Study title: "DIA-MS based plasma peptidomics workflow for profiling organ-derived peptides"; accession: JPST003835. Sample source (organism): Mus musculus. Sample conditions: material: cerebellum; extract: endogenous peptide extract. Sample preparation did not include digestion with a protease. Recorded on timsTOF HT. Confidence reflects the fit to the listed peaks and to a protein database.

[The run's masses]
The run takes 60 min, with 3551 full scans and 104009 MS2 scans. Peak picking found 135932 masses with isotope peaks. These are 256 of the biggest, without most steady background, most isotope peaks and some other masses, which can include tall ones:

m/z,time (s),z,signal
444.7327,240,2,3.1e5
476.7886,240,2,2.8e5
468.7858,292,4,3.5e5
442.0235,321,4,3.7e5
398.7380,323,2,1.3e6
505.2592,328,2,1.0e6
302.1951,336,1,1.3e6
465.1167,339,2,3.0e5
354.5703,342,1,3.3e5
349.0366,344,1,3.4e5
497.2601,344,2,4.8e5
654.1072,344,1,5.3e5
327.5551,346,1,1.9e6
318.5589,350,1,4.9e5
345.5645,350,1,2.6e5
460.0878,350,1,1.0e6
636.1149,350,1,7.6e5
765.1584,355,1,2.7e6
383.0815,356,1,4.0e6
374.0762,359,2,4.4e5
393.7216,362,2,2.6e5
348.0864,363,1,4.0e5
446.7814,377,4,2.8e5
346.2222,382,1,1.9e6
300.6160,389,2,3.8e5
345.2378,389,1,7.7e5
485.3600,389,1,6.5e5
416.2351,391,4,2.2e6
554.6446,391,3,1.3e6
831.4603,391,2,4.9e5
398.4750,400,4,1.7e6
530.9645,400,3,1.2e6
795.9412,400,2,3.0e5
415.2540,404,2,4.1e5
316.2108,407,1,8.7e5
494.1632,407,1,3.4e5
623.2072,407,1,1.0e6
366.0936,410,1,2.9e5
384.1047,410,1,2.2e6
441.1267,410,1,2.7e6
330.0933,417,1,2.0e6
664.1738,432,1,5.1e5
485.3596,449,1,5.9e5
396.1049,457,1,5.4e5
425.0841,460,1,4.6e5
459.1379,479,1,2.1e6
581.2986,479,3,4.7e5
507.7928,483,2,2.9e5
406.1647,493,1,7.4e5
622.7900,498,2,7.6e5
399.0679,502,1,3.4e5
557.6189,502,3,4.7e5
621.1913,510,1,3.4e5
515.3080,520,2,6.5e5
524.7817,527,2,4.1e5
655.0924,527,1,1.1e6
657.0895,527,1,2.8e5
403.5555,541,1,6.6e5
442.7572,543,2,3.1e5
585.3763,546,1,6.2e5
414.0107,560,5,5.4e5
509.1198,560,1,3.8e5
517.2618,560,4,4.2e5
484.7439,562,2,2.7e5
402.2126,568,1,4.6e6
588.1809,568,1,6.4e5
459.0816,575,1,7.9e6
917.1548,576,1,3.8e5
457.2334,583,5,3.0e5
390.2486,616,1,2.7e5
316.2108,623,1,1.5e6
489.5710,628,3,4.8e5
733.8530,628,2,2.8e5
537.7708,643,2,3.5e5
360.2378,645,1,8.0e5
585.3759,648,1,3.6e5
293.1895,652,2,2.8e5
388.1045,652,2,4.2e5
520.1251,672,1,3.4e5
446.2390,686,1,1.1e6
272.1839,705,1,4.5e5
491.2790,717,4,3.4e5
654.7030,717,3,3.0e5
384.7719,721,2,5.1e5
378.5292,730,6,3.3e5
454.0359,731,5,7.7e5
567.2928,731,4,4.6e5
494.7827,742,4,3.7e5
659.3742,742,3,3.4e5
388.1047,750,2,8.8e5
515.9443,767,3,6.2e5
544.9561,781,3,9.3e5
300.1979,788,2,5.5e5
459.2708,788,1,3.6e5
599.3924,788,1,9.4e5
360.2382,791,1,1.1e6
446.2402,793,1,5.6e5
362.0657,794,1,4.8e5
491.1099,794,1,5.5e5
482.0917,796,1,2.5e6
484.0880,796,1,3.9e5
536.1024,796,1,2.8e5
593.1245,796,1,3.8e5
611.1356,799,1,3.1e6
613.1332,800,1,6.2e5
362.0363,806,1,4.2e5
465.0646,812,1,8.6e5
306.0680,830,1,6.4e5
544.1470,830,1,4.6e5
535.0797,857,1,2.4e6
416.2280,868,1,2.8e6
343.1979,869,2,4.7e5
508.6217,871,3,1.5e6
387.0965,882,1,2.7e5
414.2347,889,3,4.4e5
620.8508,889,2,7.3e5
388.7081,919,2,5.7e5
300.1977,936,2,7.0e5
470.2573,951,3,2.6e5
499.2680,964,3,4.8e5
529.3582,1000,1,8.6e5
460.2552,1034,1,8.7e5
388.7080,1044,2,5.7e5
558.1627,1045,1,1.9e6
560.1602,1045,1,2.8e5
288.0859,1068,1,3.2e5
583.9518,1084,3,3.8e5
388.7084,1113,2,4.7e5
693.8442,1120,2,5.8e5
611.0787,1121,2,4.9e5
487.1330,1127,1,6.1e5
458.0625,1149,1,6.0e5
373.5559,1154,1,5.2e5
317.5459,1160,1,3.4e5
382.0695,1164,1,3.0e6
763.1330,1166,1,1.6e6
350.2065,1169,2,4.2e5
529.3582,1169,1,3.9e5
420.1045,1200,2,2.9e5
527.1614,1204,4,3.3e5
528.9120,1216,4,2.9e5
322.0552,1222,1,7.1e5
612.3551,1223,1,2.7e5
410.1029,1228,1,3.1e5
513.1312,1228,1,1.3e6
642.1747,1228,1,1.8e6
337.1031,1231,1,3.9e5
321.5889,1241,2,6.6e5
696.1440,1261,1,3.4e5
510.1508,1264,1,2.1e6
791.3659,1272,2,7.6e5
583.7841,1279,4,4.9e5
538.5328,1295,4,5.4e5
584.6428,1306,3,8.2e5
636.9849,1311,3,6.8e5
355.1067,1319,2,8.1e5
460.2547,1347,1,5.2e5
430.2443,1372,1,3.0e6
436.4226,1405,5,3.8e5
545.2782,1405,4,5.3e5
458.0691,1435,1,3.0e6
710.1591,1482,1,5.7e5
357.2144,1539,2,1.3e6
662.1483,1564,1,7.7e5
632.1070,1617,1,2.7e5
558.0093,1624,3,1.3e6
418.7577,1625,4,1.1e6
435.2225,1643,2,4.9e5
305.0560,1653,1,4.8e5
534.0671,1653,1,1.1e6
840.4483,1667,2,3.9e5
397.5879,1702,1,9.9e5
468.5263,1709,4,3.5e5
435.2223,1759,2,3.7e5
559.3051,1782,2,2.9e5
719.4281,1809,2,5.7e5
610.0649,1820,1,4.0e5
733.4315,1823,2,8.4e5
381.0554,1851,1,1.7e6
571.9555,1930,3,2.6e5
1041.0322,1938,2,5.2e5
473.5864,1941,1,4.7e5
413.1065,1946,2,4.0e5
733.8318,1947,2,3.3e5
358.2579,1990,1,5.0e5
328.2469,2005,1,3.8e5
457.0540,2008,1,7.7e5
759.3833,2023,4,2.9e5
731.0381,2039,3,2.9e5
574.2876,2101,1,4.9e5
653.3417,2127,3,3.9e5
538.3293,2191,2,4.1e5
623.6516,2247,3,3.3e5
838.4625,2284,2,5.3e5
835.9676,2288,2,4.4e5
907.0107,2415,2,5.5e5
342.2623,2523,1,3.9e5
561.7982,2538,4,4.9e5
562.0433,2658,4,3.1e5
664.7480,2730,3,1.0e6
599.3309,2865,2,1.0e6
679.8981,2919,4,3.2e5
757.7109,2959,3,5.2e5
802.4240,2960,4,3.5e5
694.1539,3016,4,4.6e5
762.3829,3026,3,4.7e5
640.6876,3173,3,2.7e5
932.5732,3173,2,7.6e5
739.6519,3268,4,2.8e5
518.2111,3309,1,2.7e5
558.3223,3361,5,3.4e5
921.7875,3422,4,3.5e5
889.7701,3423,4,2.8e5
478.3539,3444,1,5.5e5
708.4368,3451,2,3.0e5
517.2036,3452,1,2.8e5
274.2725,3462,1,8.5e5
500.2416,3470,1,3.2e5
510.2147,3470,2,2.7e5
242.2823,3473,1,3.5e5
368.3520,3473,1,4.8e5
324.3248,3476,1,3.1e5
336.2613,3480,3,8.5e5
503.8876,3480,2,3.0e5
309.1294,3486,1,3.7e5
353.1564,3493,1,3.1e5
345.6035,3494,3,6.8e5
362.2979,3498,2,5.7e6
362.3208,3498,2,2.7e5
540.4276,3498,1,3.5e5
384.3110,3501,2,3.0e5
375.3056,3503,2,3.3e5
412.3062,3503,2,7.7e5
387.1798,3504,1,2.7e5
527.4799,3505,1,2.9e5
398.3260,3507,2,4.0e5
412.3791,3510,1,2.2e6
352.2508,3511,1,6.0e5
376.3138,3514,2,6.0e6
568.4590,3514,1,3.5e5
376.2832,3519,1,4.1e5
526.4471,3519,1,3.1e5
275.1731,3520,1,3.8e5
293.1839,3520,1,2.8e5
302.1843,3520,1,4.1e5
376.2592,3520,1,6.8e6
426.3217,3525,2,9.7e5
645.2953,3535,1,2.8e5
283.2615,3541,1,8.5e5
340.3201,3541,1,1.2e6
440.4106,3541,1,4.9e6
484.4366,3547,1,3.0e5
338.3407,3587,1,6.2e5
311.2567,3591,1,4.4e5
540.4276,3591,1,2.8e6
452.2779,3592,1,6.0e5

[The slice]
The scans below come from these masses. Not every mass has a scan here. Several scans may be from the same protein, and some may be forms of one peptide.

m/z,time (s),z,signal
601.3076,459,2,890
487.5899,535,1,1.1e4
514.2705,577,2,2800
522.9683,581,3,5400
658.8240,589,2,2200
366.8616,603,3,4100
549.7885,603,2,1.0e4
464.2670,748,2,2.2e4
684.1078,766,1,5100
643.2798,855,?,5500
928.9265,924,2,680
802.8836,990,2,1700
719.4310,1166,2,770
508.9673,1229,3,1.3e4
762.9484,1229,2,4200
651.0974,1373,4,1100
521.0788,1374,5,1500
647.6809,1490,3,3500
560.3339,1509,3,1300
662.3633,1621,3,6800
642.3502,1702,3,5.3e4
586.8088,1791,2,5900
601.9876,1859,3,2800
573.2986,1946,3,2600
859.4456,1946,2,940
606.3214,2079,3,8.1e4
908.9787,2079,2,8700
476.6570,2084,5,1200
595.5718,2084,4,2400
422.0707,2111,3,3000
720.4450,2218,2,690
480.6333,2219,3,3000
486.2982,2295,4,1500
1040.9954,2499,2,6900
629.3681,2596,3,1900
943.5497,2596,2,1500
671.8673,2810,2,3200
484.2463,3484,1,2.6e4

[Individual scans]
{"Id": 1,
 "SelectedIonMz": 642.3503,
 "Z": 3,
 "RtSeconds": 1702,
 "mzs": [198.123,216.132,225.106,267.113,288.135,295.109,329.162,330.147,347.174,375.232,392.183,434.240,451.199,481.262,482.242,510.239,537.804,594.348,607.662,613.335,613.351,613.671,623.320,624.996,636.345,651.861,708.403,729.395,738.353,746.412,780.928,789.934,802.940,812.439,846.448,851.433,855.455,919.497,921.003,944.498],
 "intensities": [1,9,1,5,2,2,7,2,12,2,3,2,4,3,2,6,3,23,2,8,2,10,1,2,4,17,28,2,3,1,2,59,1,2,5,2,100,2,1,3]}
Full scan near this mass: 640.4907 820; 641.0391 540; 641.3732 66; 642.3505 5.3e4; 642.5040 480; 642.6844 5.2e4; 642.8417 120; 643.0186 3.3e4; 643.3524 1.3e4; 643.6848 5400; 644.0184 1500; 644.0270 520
Best candidate: SKMYLDLLSQSQRRLS, 99%
Protein: Regulator of G-protein signaling 8 (Rgs8, Q8BXT1)
Identified fragments:
b2-H2O	198.123
b2	216.132
int. MY	295.109
b3-H2O	329.162
b3-NH3	330.147
b3	347.174
y3	375.232
int. YLD	392.183
y8^2	481.262
a4	482.242
b4	510.239
y9^2	537.804
y10^2	594.348
y15^3	613.335
y15^3 M+1	613.671
b5	623.320
precursor-H2O^3	636.345
y11^2	651.861
y12^2	708.403
y6-NH3	729.395
b6	738.353
y13-H2O^2	780.928
y13^2	789.934
y14-H2O^2	846.448
b7	851.433
y14^2	855.455
y15^2	919.497
y8-NH3	944.498

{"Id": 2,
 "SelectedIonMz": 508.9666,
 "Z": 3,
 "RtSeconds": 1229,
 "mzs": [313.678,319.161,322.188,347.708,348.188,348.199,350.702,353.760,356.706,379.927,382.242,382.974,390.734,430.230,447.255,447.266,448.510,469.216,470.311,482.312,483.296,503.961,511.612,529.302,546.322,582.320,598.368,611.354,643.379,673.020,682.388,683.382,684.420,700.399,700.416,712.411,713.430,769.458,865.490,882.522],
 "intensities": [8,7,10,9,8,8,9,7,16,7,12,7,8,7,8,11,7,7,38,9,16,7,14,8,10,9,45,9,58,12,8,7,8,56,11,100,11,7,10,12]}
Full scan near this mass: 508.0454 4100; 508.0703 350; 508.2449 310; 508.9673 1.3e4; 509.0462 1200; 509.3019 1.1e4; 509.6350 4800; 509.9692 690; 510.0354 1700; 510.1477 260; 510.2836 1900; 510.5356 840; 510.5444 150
Best candidate: SRLIQNLGPVKTQA, 99%
Protein: Inositol polyphosphate 1-phosphatase (Inpp1, P49442)
Identified fragments:
y6-NH3^2	313.678
y3	319.161
y6^2	322.188
b6-H2O^2	347.708
b6-NH3^2	348.199
y7^2	350.702
b6^2	356.706
int. GPVK	382.242
y4-NH3	430.230
y4	447.255
b4	470.311
y5-NH3	529.302
y5	546.322
b5	598.368
y6	643.379
y7-H2O	682.388
y7-NH3	683.382
a6	684.420
y7	700.399
b6	712.411
b8-NH3	865.490
b8	882.522

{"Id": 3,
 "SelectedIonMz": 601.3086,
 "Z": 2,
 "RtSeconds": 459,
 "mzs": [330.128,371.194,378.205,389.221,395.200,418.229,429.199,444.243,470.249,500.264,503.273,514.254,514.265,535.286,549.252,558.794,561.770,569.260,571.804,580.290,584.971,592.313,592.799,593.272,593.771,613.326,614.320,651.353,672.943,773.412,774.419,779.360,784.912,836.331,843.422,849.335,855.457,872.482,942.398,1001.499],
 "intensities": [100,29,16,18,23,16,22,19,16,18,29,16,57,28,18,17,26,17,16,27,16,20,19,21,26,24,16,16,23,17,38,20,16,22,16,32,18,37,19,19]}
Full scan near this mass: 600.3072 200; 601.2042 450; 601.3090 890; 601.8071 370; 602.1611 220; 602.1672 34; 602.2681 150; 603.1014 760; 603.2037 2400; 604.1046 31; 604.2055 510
Best candidate: AEEVEQKQLQ, 60% or something else, 40%
Protein: Prepronociceptin (Pnoc, Q64387), if the peptide is right
Identified fragments:
b3	330.128
y3-NH3	371.194
y6-H2O^2	378.205
b4	429.199
int. EQKQ	514.265
precursor-H2O^2	592.313
precursor-NH3^2	592.799
y6	773.412
y7-NH3	855.457
y7	872.482

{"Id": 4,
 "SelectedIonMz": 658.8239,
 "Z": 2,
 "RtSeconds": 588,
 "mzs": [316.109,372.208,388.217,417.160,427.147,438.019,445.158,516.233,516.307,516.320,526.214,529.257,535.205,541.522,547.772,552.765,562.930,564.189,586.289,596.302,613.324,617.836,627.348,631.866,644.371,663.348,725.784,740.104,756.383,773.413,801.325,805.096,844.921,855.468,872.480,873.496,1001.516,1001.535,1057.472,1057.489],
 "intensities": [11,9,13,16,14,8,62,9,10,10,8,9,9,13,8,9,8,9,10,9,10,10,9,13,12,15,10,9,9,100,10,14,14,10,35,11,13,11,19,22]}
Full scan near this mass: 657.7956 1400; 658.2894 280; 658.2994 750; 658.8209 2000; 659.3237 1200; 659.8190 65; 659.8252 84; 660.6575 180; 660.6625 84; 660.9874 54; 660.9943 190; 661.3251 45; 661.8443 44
Best candidate: DAEEVEQKQLQ, 99%
Protein: Prepronociceptin (Pnoc, Q64387)
Identified fragments:
b3	316.109
y3	388.217
a4	417.160
b4-H2O	427.147
b4	445.158
y4	516.320
b5-H2O	526.214
y5-NH3	627.348
y5	644.371
y6-NH3	756.383
y6	773.413
b7	801.325
y7-NH3	855.468
y7	872.480
y8	1001.535
b9	1057.472

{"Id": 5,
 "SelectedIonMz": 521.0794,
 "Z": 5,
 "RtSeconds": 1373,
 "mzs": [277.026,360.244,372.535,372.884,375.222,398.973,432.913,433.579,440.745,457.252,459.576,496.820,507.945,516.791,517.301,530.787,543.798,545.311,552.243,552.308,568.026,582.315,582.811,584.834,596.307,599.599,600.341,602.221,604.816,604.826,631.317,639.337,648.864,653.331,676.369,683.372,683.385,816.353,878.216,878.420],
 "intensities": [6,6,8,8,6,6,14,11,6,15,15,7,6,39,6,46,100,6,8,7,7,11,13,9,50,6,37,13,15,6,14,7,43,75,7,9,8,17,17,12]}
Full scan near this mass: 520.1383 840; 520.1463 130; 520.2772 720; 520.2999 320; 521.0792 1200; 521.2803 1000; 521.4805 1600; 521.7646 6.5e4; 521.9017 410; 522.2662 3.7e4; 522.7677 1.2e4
Best candidate: GKRDNRVAYMNPIAMARSRGPIQ, 90%
Protein: Protein FAM133B (Fam133b, Q9CVI2)
Identified fragments:
y12^3	432.913
b8-NH3^2	440.745
b4	457.252
b9^2	530.787
y10^2	543.798
b10^2	596.307
y11^2	600.341
y12^2	648.864
b11^2	653.331

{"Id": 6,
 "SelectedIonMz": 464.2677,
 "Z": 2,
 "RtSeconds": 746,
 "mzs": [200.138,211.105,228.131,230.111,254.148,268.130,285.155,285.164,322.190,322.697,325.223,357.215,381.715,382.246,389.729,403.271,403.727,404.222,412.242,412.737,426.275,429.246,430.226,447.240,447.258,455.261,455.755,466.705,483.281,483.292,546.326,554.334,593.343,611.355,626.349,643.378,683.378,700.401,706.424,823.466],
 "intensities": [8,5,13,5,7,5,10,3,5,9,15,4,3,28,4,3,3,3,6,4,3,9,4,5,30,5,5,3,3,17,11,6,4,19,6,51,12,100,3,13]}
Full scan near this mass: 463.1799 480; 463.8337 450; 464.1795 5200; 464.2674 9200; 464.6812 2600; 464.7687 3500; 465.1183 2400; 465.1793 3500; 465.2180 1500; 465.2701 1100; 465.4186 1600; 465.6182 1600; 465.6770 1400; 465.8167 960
Against scan 2, the neutral mass is about 597.36 Da lighter. Recurring here: that scan's y4, y5, y6, y6^2 and y7.
Best candidate: NLGPVKTQA, 99%
Protein: Inositol polyphosphate 1-phosphatase (Inpp1, P49442)
Identified fragments:
a2	200.138
b2-NH3	211.105
b2	228.131
int. GPV	254.148
b3-NH3	268.130
b3	285.155
y6^2	322.190
int. PVK	325.223
int. GPVK	382.246
int. PVKT	426.275
y4-H2O	429.246
y4-NH3	430.226
y4	447.258
precursor-H2O^2	455.261
precursor-NH3^2	455.755
y5	546.326
int. PVKTQ	554.334
y6-NH3	626.349
y6	643.378
y7-NH3	683.378
y7	700.401

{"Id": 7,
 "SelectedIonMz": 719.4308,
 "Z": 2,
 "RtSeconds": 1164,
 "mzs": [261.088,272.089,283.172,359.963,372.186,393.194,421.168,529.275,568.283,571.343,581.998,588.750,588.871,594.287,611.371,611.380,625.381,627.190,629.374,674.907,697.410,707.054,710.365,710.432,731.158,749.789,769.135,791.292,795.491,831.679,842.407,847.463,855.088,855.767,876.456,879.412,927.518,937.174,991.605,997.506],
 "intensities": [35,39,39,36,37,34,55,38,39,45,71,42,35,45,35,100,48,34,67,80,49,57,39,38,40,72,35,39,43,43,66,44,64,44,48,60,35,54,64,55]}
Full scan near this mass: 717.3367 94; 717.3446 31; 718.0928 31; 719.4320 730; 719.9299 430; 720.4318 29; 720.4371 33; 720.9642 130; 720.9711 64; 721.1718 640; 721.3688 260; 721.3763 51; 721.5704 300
Best candidate: RLIQNLGPVKTQA, 90%
Protein: Inositol polyphosphate 1-phosphatase (Inpp1, P49442)
Identified fragments:
b5	625.381
b12^2	674.907
precursor-H2O^2	710.432
b7	795.491
y9	927.518
b9	991.605

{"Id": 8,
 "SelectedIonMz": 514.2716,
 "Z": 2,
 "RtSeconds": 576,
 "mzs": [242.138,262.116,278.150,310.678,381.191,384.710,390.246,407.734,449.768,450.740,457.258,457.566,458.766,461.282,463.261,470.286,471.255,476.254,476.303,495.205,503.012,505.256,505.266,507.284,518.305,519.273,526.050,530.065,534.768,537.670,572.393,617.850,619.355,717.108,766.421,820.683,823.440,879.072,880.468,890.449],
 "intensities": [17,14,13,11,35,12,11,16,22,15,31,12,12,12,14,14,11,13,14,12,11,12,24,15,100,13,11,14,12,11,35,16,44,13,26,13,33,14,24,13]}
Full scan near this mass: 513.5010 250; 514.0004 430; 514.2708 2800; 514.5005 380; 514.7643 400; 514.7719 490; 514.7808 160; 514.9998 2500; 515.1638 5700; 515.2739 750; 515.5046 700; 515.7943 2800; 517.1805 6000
Best candidate: FGGFTGARKS, 99%
Protein: Prepronociceptin (Pnoc, Q64387)
Identified fragments:
b3	262.116
y3	390.246
y4	461.282
precursor-H2O^2	505.266
y5	518.305
y6	619.355
y7	766.421
y8	823.440
y9	880.468

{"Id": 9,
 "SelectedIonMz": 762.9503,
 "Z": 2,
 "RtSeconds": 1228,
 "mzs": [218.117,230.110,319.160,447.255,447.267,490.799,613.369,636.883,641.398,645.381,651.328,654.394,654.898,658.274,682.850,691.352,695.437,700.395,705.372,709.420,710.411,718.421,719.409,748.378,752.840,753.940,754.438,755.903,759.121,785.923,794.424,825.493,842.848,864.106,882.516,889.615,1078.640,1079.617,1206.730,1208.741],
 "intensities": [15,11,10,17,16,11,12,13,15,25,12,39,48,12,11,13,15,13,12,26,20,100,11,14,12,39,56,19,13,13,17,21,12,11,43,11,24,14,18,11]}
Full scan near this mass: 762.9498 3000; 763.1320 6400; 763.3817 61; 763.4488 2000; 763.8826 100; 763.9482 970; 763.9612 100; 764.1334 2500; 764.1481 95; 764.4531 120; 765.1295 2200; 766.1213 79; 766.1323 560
The same neutral mass as scan 2, in a different charge state and at about the same time. Shared peaks include scan 2's b8, y3, y4 and y7.
Best candidate: SRLIQNLGPVKTQA, 90%
Protein: Inositol polyphosphate 1-phosphatase (Inpp1, P49442)
Identified fragments:
y3	319.160
y4	447.255
b12-H2O^2	645.381
b12^2	654.394
b12^2 M+1	654.898
y7	700.395
b13-H2O^2	709.420
b13^2	718.421
precursor-H2O^2	753.940
precursor-NH3^2	754.438
b7	825.493
b8	882.516
b10	1078.640
b11	1206.730

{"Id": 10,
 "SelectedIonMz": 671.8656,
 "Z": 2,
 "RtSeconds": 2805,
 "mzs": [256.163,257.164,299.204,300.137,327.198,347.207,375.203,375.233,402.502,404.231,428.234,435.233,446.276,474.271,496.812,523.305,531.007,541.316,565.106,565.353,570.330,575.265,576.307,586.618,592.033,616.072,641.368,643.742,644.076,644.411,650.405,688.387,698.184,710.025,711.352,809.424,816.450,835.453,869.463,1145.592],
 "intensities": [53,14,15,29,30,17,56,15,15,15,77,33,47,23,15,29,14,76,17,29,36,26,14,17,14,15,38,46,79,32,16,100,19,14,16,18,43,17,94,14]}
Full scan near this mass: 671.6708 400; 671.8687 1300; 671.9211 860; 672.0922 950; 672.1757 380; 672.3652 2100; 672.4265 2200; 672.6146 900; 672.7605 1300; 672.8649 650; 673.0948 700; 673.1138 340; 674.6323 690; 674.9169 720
Best candidate: VVGAFPMAKLFY, 90%
Protein: Optic atrophy 3 protein homolog (Opa3, Q505D7)
Identified fragments:
b3	256.163
int. PMA	300.137
b4	327.198
int. VGAF	375.203
int. PMAK	428.234
y7^2	435.233
a5	446.276
b5	474.271
int. PMAKL	541.316
y4	570.330
y5	641.368
int. PMAKLF	688.387
y7	869.463

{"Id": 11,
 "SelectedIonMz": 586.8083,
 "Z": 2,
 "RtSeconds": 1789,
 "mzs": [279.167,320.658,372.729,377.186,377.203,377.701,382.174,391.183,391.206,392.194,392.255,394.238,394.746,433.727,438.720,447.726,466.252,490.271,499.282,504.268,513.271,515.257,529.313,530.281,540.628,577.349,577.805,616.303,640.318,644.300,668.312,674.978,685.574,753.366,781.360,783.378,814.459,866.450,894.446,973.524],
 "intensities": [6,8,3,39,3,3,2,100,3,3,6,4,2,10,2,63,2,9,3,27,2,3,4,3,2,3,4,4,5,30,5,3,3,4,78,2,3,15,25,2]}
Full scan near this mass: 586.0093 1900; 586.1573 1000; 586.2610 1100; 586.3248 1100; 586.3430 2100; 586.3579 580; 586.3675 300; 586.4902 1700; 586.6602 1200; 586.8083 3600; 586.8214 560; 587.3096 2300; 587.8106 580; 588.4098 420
Best candidate: [Acetyl]-ASSAREHLLF, 99%
Protein: E3 ubiquitin-protein ligase HECW2 (Hecw2, Q6I6G8)
Identified fragments:
y2	279.167
b7-H2O^2	382.174
b7^2	391.183
y3	392.255
b8-H2O^2	438.720
b8^2	447.726
b9^2	504.268
b5	515.257
y4	529.313
y9^2	530.281
precursor-H2O^2	577.805
a6	616.303
b6	644.300
a7	753.366
b7	781.360
y6	814.459
a8	866.450
b8	894.446

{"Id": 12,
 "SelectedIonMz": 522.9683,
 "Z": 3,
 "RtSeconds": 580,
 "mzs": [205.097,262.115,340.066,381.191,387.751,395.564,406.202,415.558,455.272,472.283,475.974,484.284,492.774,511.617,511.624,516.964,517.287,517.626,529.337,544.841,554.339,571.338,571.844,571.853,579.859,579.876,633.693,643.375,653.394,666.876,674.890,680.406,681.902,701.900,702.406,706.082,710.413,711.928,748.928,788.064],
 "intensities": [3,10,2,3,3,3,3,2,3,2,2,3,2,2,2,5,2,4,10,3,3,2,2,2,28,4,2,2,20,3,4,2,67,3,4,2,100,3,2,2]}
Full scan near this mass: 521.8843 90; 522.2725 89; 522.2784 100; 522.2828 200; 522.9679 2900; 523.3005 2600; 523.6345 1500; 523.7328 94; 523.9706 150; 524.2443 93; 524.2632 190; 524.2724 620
Best candidate: FGGFTGARKSARKLA, 90%
Protein: Prepronociceptin (Pnoc, Q64387)
Identified fragments:
b2	205.097
b3	262.115
precursor-H2O^3	516.964
precursor-NH3^3	517.287
precursor-NH3^3 M+1	517.626
y10^2	529.337
y11-NH3^2	571.338
y11-NH3^2 M+1	571.844
y11^2	579.859
y12^2	653.394
y13^2	681.902
y14-NH3^2	701.900
y14-NH3^2 M+1	702.406
y14^2	710.413

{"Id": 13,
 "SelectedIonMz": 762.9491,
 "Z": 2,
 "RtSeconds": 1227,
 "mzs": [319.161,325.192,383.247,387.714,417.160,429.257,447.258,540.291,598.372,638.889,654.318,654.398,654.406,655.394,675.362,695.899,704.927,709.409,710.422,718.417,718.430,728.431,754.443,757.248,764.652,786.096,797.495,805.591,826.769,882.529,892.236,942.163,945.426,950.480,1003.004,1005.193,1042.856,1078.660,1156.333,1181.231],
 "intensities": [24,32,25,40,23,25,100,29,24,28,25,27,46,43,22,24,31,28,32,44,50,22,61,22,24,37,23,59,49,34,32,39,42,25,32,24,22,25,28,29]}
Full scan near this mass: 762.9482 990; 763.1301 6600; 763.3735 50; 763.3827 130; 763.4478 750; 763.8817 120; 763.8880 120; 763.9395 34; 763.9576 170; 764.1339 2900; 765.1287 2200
Same precursor as scan 9 and at about the same time. Shared peaks include that scan's b8, b10, b12^2, b13^2, y3 and y4.
Best candidate: SRLIQNLGPVKTQA, 90%
Protein: Inositol polyphosphate 1-phosphatase (Inpp1, P49442)
Identified fragments:
y3	319.161
y4	447.258
b5	598.372
b12^2	654.398
b13-H2O^2	709.409
y13-H2O^2	710.422
b13^2	718.417
precursor-NH3^2	754.443
b8	882.529
b10	1078.660

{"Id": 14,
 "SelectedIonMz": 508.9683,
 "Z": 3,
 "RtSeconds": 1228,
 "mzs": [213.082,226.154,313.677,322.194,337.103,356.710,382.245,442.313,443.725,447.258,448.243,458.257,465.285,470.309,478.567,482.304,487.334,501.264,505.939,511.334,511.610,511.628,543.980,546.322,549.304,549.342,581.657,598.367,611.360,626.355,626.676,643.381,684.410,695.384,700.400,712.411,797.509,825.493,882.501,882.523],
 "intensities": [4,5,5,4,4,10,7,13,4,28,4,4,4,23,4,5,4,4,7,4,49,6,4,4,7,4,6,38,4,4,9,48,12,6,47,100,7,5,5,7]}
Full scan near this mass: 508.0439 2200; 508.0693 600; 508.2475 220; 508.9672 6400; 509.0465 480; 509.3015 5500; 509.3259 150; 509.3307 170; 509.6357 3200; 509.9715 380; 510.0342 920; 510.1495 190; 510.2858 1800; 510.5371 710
Same neutral mass as scan 13, at another charge and at about the same time. Shared peaks include that scan's b5, b8 and y4.
Best candidate: SRLIQNLGPVKTQA, 99%
Protein: Inositol polyphosphate 1-phosphatase (Inpp1, P49442)
Identified fragments:
y6-NH3^2	313.677
y6^2	322.194
b6^2	356.710
int. GPVK	382.245
a4	442.313
y4	447.258
b4	470.309
int. RLIQ	511.334
y5	546.322
b5	598.367
y6-NH3	626.355
y6	643.381
b6-NH3	695.384
y7	700.400
b6	712.411
b7	825.493
b8	882.523

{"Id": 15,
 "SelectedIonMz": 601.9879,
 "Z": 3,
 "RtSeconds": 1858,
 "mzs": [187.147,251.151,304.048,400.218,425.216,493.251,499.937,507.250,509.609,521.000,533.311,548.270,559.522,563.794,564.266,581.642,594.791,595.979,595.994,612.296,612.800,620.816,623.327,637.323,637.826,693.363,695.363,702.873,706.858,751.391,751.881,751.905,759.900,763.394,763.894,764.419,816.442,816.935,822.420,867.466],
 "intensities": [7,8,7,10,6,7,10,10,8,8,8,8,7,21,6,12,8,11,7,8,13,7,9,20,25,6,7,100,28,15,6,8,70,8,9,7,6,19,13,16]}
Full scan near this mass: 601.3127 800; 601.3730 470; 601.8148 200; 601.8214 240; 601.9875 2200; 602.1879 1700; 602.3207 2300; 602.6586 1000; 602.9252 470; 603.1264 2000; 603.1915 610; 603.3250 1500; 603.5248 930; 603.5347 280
Best candidate: ATINPQDHRELHLFL, 90%
Protein: AMP deaminase 3 (Ampd3, O08739)
Identified fragments:
int. LH	251.151
b4	400.218
precursor-H2O^3	595.979
y11^2	702.873
b12^2	706.858
y12-NH3^2	751.391
y12^2	759.900
b13^2	763.394
b13^2 M+1	763.894
y13^2	816.442

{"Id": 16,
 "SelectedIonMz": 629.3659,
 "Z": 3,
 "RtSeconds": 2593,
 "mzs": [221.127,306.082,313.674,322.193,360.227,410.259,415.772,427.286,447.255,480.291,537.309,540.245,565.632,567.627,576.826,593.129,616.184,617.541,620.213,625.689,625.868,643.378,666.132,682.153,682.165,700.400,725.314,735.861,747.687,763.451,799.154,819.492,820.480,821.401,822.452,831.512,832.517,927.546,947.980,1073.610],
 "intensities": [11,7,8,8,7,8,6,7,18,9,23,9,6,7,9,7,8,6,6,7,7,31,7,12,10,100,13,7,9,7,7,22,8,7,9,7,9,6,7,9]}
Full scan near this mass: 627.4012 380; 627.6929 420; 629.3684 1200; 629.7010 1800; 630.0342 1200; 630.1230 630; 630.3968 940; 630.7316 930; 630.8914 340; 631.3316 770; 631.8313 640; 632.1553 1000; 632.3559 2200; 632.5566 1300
Compared with scan 14, the neutral mass is about 361.19 Da heavier. The peaks in common include that scan's y4, y6, y6^2 and y7. Moved by the same mass, divided by the ion's charge: scan 14's b4 to 831.512 (b7 here), b6 to 1073.610 (b9 here), b6^2 to 537.309 (b9^2 here).
Best candidate: TFLSRLIQNLGPVKTQA, 90%
Protein: Inositol polyphosphate 1-phosphatase (Inpp1, P49442)
Identified fragments:
a2	221.127
y6^2	322.193
y4	447.255
b8^2	480.291
b9^2	537.309
y6	643.378
y7	700.400
y15^2	819.492
b7	831.512
b9	1073.610

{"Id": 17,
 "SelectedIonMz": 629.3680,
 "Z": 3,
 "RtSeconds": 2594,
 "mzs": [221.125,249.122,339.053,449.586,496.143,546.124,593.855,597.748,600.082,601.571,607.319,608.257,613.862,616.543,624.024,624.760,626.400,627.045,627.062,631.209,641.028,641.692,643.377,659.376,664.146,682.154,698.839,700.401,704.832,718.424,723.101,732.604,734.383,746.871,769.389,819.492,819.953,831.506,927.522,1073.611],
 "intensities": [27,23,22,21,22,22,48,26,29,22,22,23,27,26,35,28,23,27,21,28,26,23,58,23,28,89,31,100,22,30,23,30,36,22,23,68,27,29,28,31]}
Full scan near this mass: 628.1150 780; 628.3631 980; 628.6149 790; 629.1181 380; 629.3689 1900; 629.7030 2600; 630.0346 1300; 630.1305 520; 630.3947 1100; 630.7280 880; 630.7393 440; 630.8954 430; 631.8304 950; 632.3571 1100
Same precursor as scan 16 and at about the same time. Recurring here: scan 16's b7, b9, y6, y7 and y15^2.
Best candidate: TFLSRLIQNLGPVKTQA, 90%
Protein: Inositol polyphosphate 1-phosphatase (Inpp1, P49442)
Identified fragments:
a2	221.125
b2	249.122
b10^2	593.855
y6	643.377
y7	700.401
b6	718.424
y15^2	819.492
b7	831.506
y9	927.522
b9	1073.611

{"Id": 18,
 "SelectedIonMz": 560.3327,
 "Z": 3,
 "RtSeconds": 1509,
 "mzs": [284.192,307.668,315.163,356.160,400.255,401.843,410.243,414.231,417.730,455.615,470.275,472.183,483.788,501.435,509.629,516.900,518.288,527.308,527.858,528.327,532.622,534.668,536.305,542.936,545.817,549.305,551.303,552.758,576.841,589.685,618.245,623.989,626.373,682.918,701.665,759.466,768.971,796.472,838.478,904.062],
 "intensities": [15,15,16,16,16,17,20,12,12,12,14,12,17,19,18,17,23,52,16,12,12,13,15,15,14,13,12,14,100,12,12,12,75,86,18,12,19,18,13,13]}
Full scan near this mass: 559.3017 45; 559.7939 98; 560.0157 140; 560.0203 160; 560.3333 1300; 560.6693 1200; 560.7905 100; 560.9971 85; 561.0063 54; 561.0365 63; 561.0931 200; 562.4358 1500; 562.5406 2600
Best candidate: SGGLLVVSKGGDKVLLH, 90%
Protein: Prostamide/prostaglandin F synthase (Prxl2b, Q9DB60)
Identified fragments:
b4	315.163
b5-H2O	410.243
y9^2	483.788
y10^2	527.308
y11^2	576.841
y12^2	626.373
y13^2	682.918
y15-NH3^2	759.466
y16^2	796.472
y8	838.478

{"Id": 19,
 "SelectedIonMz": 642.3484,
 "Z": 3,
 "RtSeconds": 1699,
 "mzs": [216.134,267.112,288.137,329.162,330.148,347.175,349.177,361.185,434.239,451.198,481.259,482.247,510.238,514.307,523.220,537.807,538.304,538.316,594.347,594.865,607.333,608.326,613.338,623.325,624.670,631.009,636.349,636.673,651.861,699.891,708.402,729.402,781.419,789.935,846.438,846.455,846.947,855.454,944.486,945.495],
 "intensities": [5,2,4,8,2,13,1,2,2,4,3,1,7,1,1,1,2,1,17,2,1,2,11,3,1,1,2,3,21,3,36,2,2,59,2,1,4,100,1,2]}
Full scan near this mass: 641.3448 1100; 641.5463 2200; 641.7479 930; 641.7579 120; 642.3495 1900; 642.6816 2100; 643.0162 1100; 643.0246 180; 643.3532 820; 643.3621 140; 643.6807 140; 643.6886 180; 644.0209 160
Same precursor as scan 1 and at about the same time. Shared peaks include scan 1's y8^2, y9^2, y10^2, y11^2, y12^2, y13^2, y14^2 and y15^3.
Best candidate: SKMYLDLLSQSQRRLS, 90%
Protein: Regulator of G-protein signaling 8 (Rgs8, Q8BXT1)
Identified fragments:
b2	216.134
b3-H2O	329.162
b3-NH3	330.148
b3	347.175
y8^2	481.259
a4	482.247
b4	510.238
y4-NH3	514.307
int. MYLD	523.220
y9^2	537.807
y10^2	594.347
y15^3	613.338
b5	623.325
precursor-H2O^3	636.349
precursor-NH3^3	636.673
y11^2	651.861
y12-NH3^2	699.891
y12^2	708.402
y6-NH3	729.402
y13-NH3^2	781.419
y13^2	789.935
y14-H2O^2	846.455
y14-NH3^2	846.947
y14^2	855.454
y8-NH3	944.486

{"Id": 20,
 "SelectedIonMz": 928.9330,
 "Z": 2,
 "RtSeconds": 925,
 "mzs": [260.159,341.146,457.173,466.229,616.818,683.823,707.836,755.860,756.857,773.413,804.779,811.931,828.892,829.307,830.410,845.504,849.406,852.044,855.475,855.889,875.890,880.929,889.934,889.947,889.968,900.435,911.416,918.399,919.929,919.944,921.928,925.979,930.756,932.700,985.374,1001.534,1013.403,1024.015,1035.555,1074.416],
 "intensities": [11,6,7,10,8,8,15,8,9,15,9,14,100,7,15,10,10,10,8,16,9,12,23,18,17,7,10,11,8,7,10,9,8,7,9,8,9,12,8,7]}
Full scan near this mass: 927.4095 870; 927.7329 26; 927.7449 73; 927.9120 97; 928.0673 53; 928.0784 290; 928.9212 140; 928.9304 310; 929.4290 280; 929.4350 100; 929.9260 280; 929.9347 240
Compared with scan 4, this peptide measures about 540.22 Da heavier. The peaks in common include scan 4's y6 and y8. Moved by the same mass: that scan's b4 to 985.374 (b10 here).
Best candidate: AEPGADDAEEVEQKQLQ, 90%
Protein: Prepronociceptin (Pnoc, Q64387)
Identified fragments:
y2	260.159
int. PGAD	341.146
y6	773.413
y15^2	828.892
b16^2	855.889
precursor-H2O^2	919.929
b10	985.374
y8	1001.534

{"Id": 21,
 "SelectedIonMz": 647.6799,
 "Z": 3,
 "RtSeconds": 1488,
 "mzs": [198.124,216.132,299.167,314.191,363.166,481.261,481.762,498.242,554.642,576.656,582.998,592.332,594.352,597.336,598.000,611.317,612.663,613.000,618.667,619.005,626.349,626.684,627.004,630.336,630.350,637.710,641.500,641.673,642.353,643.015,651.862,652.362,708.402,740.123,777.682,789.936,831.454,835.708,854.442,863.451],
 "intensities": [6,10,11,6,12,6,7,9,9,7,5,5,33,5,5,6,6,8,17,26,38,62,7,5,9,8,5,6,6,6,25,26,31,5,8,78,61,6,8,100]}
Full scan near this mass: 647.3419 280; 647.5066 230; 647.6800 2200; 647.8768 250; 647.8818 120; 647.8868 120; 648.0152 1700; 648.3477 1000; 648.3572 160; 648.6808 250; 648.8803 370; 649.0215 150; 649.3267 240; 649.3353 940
Relative to scan 1, this peptide measures about 15.99 Da heavier. Recurring here: that scan's b2, y8^2, y10^2, y11^2, y12^2 and y13^2. Moved by the same mass, divided by the ion's charge: scan 1's b3 to 363.166, y14^2 to 863.451, y15^3 to 618.667.
Best candidate: SKM[Oxidation]YLDLLSQSQRRLS, 90%
Protein: Regulator of G-protein signaling 8 (Rgs8, Q8BXT1)
Identified fragments:
b2-H2O	198.124
b2	216.132
b3	363.166
y8^2	481.261
b8-H2O^2	481.762
y10^2	594.352
y15^3	618.667
y15^3 M+1	619.005
precursor-CH4SO^3	626.349
precursor-CH4SO^3 M+1	626.684
precursor-H2O^3	641.673
y11^2	651.862
y11^2 M+1	652.362
y12^2	708.402
y13^2	789.936
y14-CH4SO^2	831.454
y14-H2O^2	854.442
y14^2	863.451

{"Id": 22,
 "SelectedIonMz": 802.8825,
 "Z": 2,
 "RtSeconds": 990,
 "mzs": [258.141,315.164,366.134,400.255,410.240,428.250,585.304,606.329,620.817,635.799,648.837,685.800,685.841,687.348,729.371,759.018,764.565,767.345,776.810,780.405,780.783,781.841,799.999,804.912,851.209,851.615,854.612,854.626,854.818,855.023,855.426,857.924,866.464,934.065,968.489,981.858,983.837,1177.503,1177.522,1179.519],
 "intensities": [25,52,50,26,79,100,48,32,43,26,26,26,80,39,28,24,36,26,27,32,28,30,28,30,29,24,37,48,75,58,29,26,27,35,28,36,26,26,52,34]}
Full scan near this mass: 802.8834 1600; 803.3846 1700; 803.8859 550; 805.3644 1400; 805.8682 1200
Best candidate: [Acetyl]-SKGLPEARTDAAMSE, 90%
Protein: Neuronal-specific septin-3 (Septin3, Q9Z1S5)
Identified fragments:
b2	258.141
b3	315.164
y3	366.134
a4	400.255
b4-H2O	410.240
b4	428.250
b13^2	685.841
b14^2	729.371
y11	1177.522

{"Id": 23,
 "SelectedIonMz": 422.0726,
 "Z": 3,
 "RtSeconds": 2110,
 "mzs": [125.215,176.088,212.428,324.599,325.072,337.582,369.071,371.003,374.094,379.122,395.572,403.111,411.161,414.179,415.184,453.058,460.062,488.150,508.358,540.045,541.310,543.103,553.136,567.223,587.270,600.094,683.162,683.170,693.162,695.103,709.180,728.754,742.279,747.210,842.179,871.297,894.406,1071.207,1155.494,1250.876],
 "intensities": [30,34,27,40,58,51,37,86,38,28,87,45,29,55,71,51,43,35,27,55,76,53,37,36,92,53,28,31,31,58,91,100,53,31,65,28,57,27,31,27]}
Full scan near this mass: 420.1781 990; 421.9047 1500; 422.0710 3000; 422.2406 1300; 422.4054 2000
Best candidate: no confident match

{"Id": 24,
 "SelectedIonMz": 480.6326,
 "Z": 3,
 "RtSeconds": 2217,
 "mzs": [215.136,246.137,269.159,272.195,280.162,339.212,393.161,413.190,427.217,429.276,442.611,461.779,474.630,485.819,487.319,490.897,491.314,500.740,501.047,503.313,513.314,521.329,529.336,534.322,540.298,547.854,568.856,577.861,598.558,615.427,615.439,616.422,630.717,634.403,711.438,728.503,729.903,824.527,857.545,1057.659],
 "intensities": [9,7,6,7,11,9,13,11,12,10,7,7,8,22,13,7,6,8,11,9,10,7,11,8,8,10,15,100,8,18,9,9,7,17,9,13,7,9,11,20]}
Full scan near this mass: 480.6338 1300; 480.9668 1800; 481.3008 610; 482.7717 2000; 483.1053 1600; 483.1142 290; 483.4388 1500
Best candidate: TALPSLELKLNLK, 99%
Protein: ATP synthase subunit s, mitochondrial (Dmac2l, Q9CRA7)
Identified fragments:
int. PSLE	427.217
y7^2	429.276
precursor-H2O^3	474.630
y8^2	485.819
y4	487.319
y9^2	529.336
y10-H2O^2	568.856
y10^2	577.861
y11^2	634.403
y6	728.503
y7	857.545
y9	1057.659

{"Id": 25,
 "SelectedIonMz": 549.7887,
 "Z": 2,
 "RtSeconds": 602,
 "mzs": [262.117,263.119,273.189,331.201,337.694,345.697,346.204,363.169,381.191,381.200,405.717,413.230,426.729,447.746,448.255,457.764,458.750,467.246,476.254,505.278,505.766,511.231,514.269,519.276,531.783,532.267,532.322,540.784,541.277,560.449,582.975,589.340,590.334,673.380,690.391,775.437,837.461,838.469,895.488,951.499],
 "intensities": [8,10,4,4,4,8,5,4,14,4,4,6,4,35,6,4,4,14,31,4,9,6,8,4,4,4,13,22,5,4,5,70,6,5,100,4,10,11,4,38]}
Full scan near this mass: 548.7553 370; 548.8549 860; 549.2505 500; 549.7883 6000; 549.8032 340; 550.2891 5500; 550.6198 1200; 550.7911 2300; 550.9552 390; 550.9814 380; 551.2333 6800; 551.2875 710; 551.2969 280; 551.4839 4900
Against scan 8, this peptide measures about 71.03 Da heavier. Recurring here: that scan's b3. Shifted by that mass: scan 8's y4 to 532.322 (y5 here), y5 to 589.340 (y6 here), y6 to 690.391 (y7 here), y7 to 837.461 (y8 here), y9 to 951.499 (y10 here).
Best candidate: FGGFTGARKSA, 99%
Protein: Prepronociceptin (Pnoc, Q64387)
Identified fragments:
b3	262.117
y7^2	345.697
int. GGFT	363.169
y9^2	447.746
y10-H2O^2	467.246
y10^2	476.254
y5	532.322
precursor-H2O^2	540.784
precursor-NH3^2	541.277
y6	589.340
y7	690.391
y8	837.461
y10	951.499

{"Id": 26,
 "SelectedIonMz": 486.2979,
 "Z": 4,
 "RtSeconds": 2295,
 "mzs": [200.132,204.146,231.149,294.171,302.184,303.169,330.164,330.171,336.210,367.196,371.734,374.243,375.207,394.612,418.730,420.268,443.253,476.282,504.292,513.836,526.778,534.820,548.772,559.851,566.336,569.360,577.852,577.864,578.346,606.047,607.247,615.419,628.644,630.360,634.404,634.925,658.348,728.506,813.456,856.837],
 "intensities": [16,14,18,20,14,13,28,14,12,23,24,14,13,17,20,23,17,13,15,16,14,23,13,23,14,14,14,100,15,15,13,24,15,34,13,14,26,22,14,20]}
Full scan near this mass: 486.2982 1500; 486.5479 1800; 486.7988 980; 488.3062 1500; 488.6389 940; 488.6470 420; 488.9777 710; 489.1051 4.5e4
Relative to scan 24, this peptide measures about 502.29 Da heavier. The peaks in common include that scan's y6, y10^2 and y11^2.
Best candidate: QVFKTALPSLELKLNLK, 90%
Protein: ATP synthase subunit s, mitochondrial (Dmac2l, Q9CRA7)
Identified fragments:
y3	374.243
b3	375.207
y7-H2O^2	420.268
int. SLEL	443.253
b10-NH3^2	534.820
y10-NH3^2	569.360
y10^2	577.864
y5	615.419
y11^2	634.404
b6-NH3	658.348
y6	728.506

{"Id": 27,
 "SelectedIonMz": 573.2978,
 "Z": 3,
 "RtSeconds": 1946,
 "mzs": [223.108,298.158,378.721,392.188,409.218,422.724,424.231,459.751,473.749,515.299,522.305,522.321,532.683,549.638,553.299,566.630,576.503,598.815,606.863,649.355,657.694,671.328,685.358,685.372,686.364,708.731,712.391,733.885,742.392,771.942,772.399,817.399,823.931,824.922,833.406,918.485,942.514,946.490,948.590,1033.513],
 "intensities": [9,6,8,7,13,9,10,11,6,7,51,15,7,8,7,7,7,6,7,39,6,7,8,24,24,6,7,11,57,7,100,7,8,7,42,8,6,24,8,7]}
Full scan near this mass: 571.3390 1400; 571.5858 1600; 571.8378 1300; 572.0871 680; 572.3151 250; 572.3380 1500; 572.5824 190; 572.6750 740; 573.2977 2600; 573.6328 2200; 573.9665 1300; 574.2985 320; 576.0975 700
Best candidate: AYWRQAGLSYIRFS, 99%
Protein: ATP synthase F(1) complex subunit epsilon, mitochondrial (Atp5f1e, P56382)
Identified fragments:
y3-NH3	392.188
y3	409.218
b8^2	473.749
y4	522.305
y11^2	649.355
y5	685.372
y12-NH3^2	733.885
y12^2	742.392
y6	772.399
y13^2	823.931
b7	833.406
y8	942.514
b8	946.490
b9	1033.513

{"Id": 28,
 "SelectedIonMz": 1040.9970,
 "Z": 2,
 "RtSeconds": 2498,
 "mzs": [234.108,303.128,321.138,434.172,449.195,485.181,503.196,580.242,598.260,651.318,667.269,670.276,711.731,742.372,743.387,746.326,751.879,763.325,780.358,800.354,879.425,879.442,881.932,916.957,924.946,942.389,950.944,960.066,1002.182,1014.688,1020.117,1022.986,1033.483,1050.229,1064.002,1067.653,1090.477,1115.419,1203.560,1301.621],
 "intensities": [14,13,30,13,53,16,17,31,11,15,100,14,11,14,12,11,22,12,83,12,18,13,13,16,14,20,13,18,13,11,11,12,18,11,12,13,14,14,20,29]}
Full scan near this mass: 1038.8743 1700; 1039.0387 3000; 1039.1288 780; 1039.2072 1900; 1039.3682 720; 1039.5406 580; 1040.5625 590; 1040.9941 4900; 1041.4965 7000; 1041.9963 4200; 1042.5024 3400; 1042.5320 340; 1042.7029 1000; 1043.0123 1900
Best candidate: FSEFMRQYLVLSMQSSQ, 90%
Protein: Prepronociceptin (Pnoc, Q64387)
Identified fragments:
y2	234.108
y3-H2O	303.128
y3	321.138
int. SMQS	434.172
y4	449.195
y5	580.242
b10^2	651.318
y6	667.269
b12-H2O^2	742.372
y7-NH3	763.325
y7	780.358
y8	879.425
b10	1301.621

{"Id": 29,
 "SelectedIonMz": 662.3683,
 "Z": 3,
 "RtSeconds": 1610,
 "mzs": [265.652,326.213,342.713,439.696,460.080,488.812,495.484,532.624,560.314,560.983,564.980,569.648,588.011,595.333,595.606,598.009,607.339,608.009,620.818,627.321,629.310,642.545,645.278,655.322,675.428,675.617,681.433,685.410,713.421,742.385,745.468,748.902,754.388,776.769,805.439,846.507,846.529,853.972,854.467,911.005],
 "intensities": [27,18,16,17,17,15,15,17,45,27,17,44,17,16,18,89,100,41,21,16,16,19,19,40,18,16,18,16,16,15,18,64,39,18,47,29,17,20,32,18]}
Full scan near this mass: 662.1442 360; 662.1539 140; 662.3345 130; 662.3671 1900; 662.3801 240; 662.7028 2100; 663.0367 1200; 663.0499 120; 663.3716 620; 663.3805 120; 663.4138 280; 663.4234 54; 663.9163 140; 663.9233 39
Best candidate: RFTSYVQEKTAGKPILF, 90%
Protein: Ceramide transfer protein (Cert1, Q9EQG9)
Identified fragments:
y11-H2O^2	607.339
b10^2	620.818
b5	655.322
y7	745.468
b13^2	748.902
b6	754.388
y8	846.507
b15^2	853.972
b15^2 M+1	854.467

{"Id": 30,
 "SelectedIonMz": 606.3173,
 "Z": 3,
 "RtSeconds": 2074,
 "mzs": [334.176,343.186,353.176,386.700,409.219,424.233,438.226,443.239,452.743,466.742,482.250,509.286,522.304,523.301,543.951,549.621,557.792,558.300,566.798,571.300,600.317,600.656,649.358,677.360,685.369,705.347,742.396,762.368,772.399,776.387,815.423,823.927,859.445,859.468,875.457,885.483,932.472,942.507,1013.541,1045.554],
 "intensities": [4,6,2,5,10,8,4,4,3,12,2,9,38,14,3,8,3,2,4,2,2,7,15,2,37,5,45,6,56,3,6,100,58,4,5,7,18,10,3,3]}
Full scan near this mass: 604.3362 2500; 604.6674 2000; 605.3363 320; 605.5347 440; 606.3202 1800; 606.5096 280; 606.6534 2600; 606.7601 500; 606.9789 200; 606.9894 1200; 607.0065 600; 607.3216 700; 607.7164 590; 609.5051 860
Compared with scan 27, this peptide measures about 99.06 Da heavier. Shared peaks include that scan's y3, y4, y5, y6, y8, y11^2, y12^2 and y13^2. Shifted by that mass: that scan's b7 to 932.472 (b8 here), b8 to 1045.554 (b9 here).
Best candidate: VAYWRQAGLSYIRFS, 90%
Protein: ATP synthase F(1) complex subunit epsilon, mitochondrial (Atp5f1e, P56382)
Identified fragments:
b3	334.176
y5^2	343.186
y6^2	386.700
y3	409.219
b7^2	438.226
y7^2	443.239
b8^2	466.742
y4	522.304
y13^3	549.621
b10-H2O^2	557.792
b10^2	566.798
y10^2	571.300
precursor-H2O^3	600.317
precursor-NH3^3	600.656
y11^2	649.358
y5	685.369
y12^2	742.396
y6	772.399
y13-NH3^2	815.423
y13^2	823.927
y14^2	859.445
b7	875.457
y7	885.483
b8	932.472
y8	942.507
y9	1013.541
b9	1045.554

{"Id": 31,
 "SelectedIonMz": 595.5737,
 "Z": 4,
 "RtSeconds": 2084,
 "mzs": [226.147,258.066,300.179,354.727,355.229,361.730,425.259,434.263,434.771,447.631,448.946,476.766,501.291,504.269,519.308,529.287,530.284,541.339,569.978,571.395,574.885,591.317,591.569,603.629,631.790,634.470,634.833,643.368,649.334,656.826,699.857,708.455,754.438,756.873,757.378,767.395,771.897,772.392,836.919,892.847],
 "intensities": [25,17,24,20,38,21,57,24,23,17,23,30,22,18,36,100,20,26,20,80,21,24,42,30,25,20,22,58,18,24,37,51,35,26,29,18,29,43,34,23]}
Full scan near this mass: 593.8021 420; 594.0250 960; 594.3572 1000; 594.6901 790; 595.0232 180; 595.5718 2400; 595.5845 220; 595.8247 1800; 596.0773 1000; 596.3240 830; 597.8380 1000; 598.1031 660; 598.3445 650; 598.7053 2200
Best candidate: PRQFPKLNMSDLDEHVRLLA, 90%
Protein: AMP deaminase 3 (Ampd3, O08739)
Identified fragments:
y6^2	354.727
b7-H2O^2	425.259
b7^2	434.263
y8^2	476.766
a4	501.291
b4	529.287
y5	571.395
precursor-NH3^4	591.317
precursor-NH3^4 M+1	591.569
b15^3	603.629
b11-NH3^2	649.334
y12^2	699.857
y6	708.455
b6	754.438
y13^2	756.873
y13^2 M+1	757.378
b13^2	771.897
b13^2 M+1	772.392

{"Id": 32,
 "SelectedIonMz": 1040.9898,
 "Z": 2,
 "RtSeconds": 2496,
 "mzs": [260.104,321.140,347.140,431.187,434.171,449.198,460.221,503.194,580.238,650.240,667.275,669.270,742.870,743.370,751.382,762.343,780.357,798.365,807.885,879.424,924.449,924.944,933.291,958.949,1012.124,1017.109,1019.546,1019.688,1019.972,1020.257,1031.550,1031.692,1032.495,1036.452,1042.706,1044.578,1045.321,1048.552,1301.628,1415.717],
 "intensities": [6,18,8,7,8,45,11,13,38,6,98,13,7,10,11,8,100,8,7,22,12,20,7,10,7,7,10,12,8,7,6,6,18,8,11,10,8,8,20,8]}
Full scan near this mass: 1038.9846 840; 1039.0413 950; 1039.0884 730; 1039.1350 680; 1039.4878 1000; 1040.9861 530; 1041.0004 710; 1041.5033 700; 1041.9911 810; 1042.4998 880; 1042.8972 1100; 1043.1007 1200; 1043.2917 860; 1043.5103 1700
The same precursor as scan 28 and at about the same time. Recurring here: that scan's b10, y3, y4, y5, y6, y7 and y8.
Best candidate: FSEFMRQYLVLSMQSSQ, 99%
Protein: Prepronociceptin (Pnoc, Q64387)
Identified fragments:
int. MQ	260.104
y3	321.140
int. SMQ	347.140
y4-H2O	431.187
int. SMQS	434.171
y4	449.198
int. LSMQ	460.221
y5	580.238
y6-NH3	650.240
y6	667.275
b12-NH3^2	742.870
b12-NH3^2 M+1	743.370
b12^2	751.382
y7-H2O	762.343
y7	780.357
b6	798.365
b13-H2O^2	807.885
y8	879.424
b15^2	924.449
b15^2 M+1	924.944
b16-H2O^2	958.949
precursor-NH3^2	1032.495
b10	1301.628

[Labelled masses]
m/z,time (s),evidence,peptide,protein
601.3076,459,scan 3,AEEVEQKQLQ (uncertain),"Pnoc, if the peptide is right"
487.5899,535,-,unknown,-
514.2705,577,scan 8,FGGFTGARKS,Pnoc
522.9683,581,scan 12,FGGFTGARKSARKLA,Pnoc
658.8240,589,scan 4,DAEEVEQKQLQ,Pnoc
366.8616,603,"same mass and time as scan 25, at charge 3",FGGFTGARKSA,Pnoc
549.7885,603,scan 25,FGGFTGARKSA,Pnoc
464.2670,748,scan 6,NLGPVKTQA,Inpp1
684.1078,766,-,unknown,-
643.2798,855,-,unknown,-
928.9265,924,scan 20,AEPGADDAEEVEQKQLQ,Pnoc
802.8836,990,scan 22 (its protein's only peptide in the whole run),[Acetyl]-SKGLPEARTDAAMSE,Septin3 (rests on one peptide)
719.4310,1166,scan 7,RLIQNLGPVKTQA,Inpp1
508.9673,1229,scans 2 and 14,SRLIQNLGPVKTQA,Inpp1
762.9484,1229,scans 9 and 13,SRLIQNLGPVKTQA,Inpp1
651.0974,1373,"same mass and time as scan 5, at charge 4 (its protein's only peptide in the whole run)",GKRDNRVAYMNPIAMARSRGPIQ,Fam133b (rests on one peptide)
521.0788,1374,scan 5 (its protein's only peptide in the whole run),GKRDNRVAYMNPIAMARSRGPIQ,Fam133b (rests on one peptide)
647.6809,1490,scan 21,SKM[Oxidation]YLDLLSQSQRRLS,Rgs8
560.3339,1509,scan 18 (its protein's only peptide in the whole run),SGGLLVVSKGGDKVLLH,Prxl2b (rests on one peptide)
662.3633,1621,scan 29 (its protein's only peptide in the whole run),RFTSYVQEKTAGKPILF,Cert1 (rests on one peptide)
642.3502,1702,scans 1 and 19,SKMYLDLLSQSQRRLS,Rgs8
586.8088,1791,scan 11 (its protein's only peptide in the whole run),[Acetyl]-ASSAREHLLF,Hecw2 (rests on one peptide)
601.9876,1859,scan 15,ATINPQDHRELHLFL,Ampd3
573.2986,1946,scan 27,AYWRQAGLSYIRFS,Atp5f1e
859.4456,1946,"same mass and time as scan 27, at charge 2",AYWRQAGLSYIRFS,Atp5f1e
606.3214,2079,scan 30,VAYWRQAGLSYIRFS,Atp5f1e
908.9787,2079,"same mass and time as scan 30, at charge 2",VAYWRQAGLSYIRFS,Atp5f1e
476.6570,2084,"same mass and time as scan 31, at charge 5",PRQFPKLNMSDLDEHVRLLA,Ampd3
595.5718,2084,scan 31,PRQFPKLNMSDLDEHVRLLA,Ampd3
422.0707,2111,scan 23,unknown,-
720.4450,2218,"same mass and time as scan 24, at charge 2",TALPSLELKLNLK,Dmac2l
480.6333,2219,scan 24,TALPSLELKLNLK,Dmac2l
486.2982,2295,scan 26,QVFKTALPSLELKLNLK,Dmac2l
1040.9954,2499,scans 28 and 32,FSEFMRQYLVLSMQSSQ,Pnoc
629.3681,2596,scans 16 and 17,TFLSRLIQNLGPVKTQA,Inpp1
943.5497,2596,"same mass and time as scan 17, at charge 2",TFLSRLIQNLGPVKTQA,Inpp1
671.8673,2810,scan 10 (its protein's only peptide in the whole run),VVGAFPMAKLFY,Opa3 (rests on one peptide)
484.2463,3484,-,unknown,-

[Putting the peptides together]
- Scans 2, 6, 7, 9, 13, 14, 16 and 17: 4 peptides of Inositol polyphosphate 1-phosphatase (Inpp1, P49442). These scans cover residues 380-396 of its 396 residues.
- Scans 4, 8, 12, 20, 25, 28 and 32: 6 peptides of Prepronociceptin (Pnoc, Q64387). These scans cover residues 122-138, 141-155 and 160-176 of its 187 residues. Scan 3 may belong here too.
- Scans 15 and 31: 2 peptides of AMP deaminase 3 (Ampd3, O08739). These scans cover residues 2-21 and 502-516 of its 766 residues.
- Scans 24 and 26: 2 peptides of ATP synthase subunit s, mitochondrial (Dmac2l, Q9CRA7). These scans cover residues 184-200 of its 200 residues.
- Scans 27 and 30: 2 peptides of ATP synthase F(1) complex subunit epsilon, mitochondrial (Atp5f1e, P56382). These scans cover residues 2-16 of its 52 residues.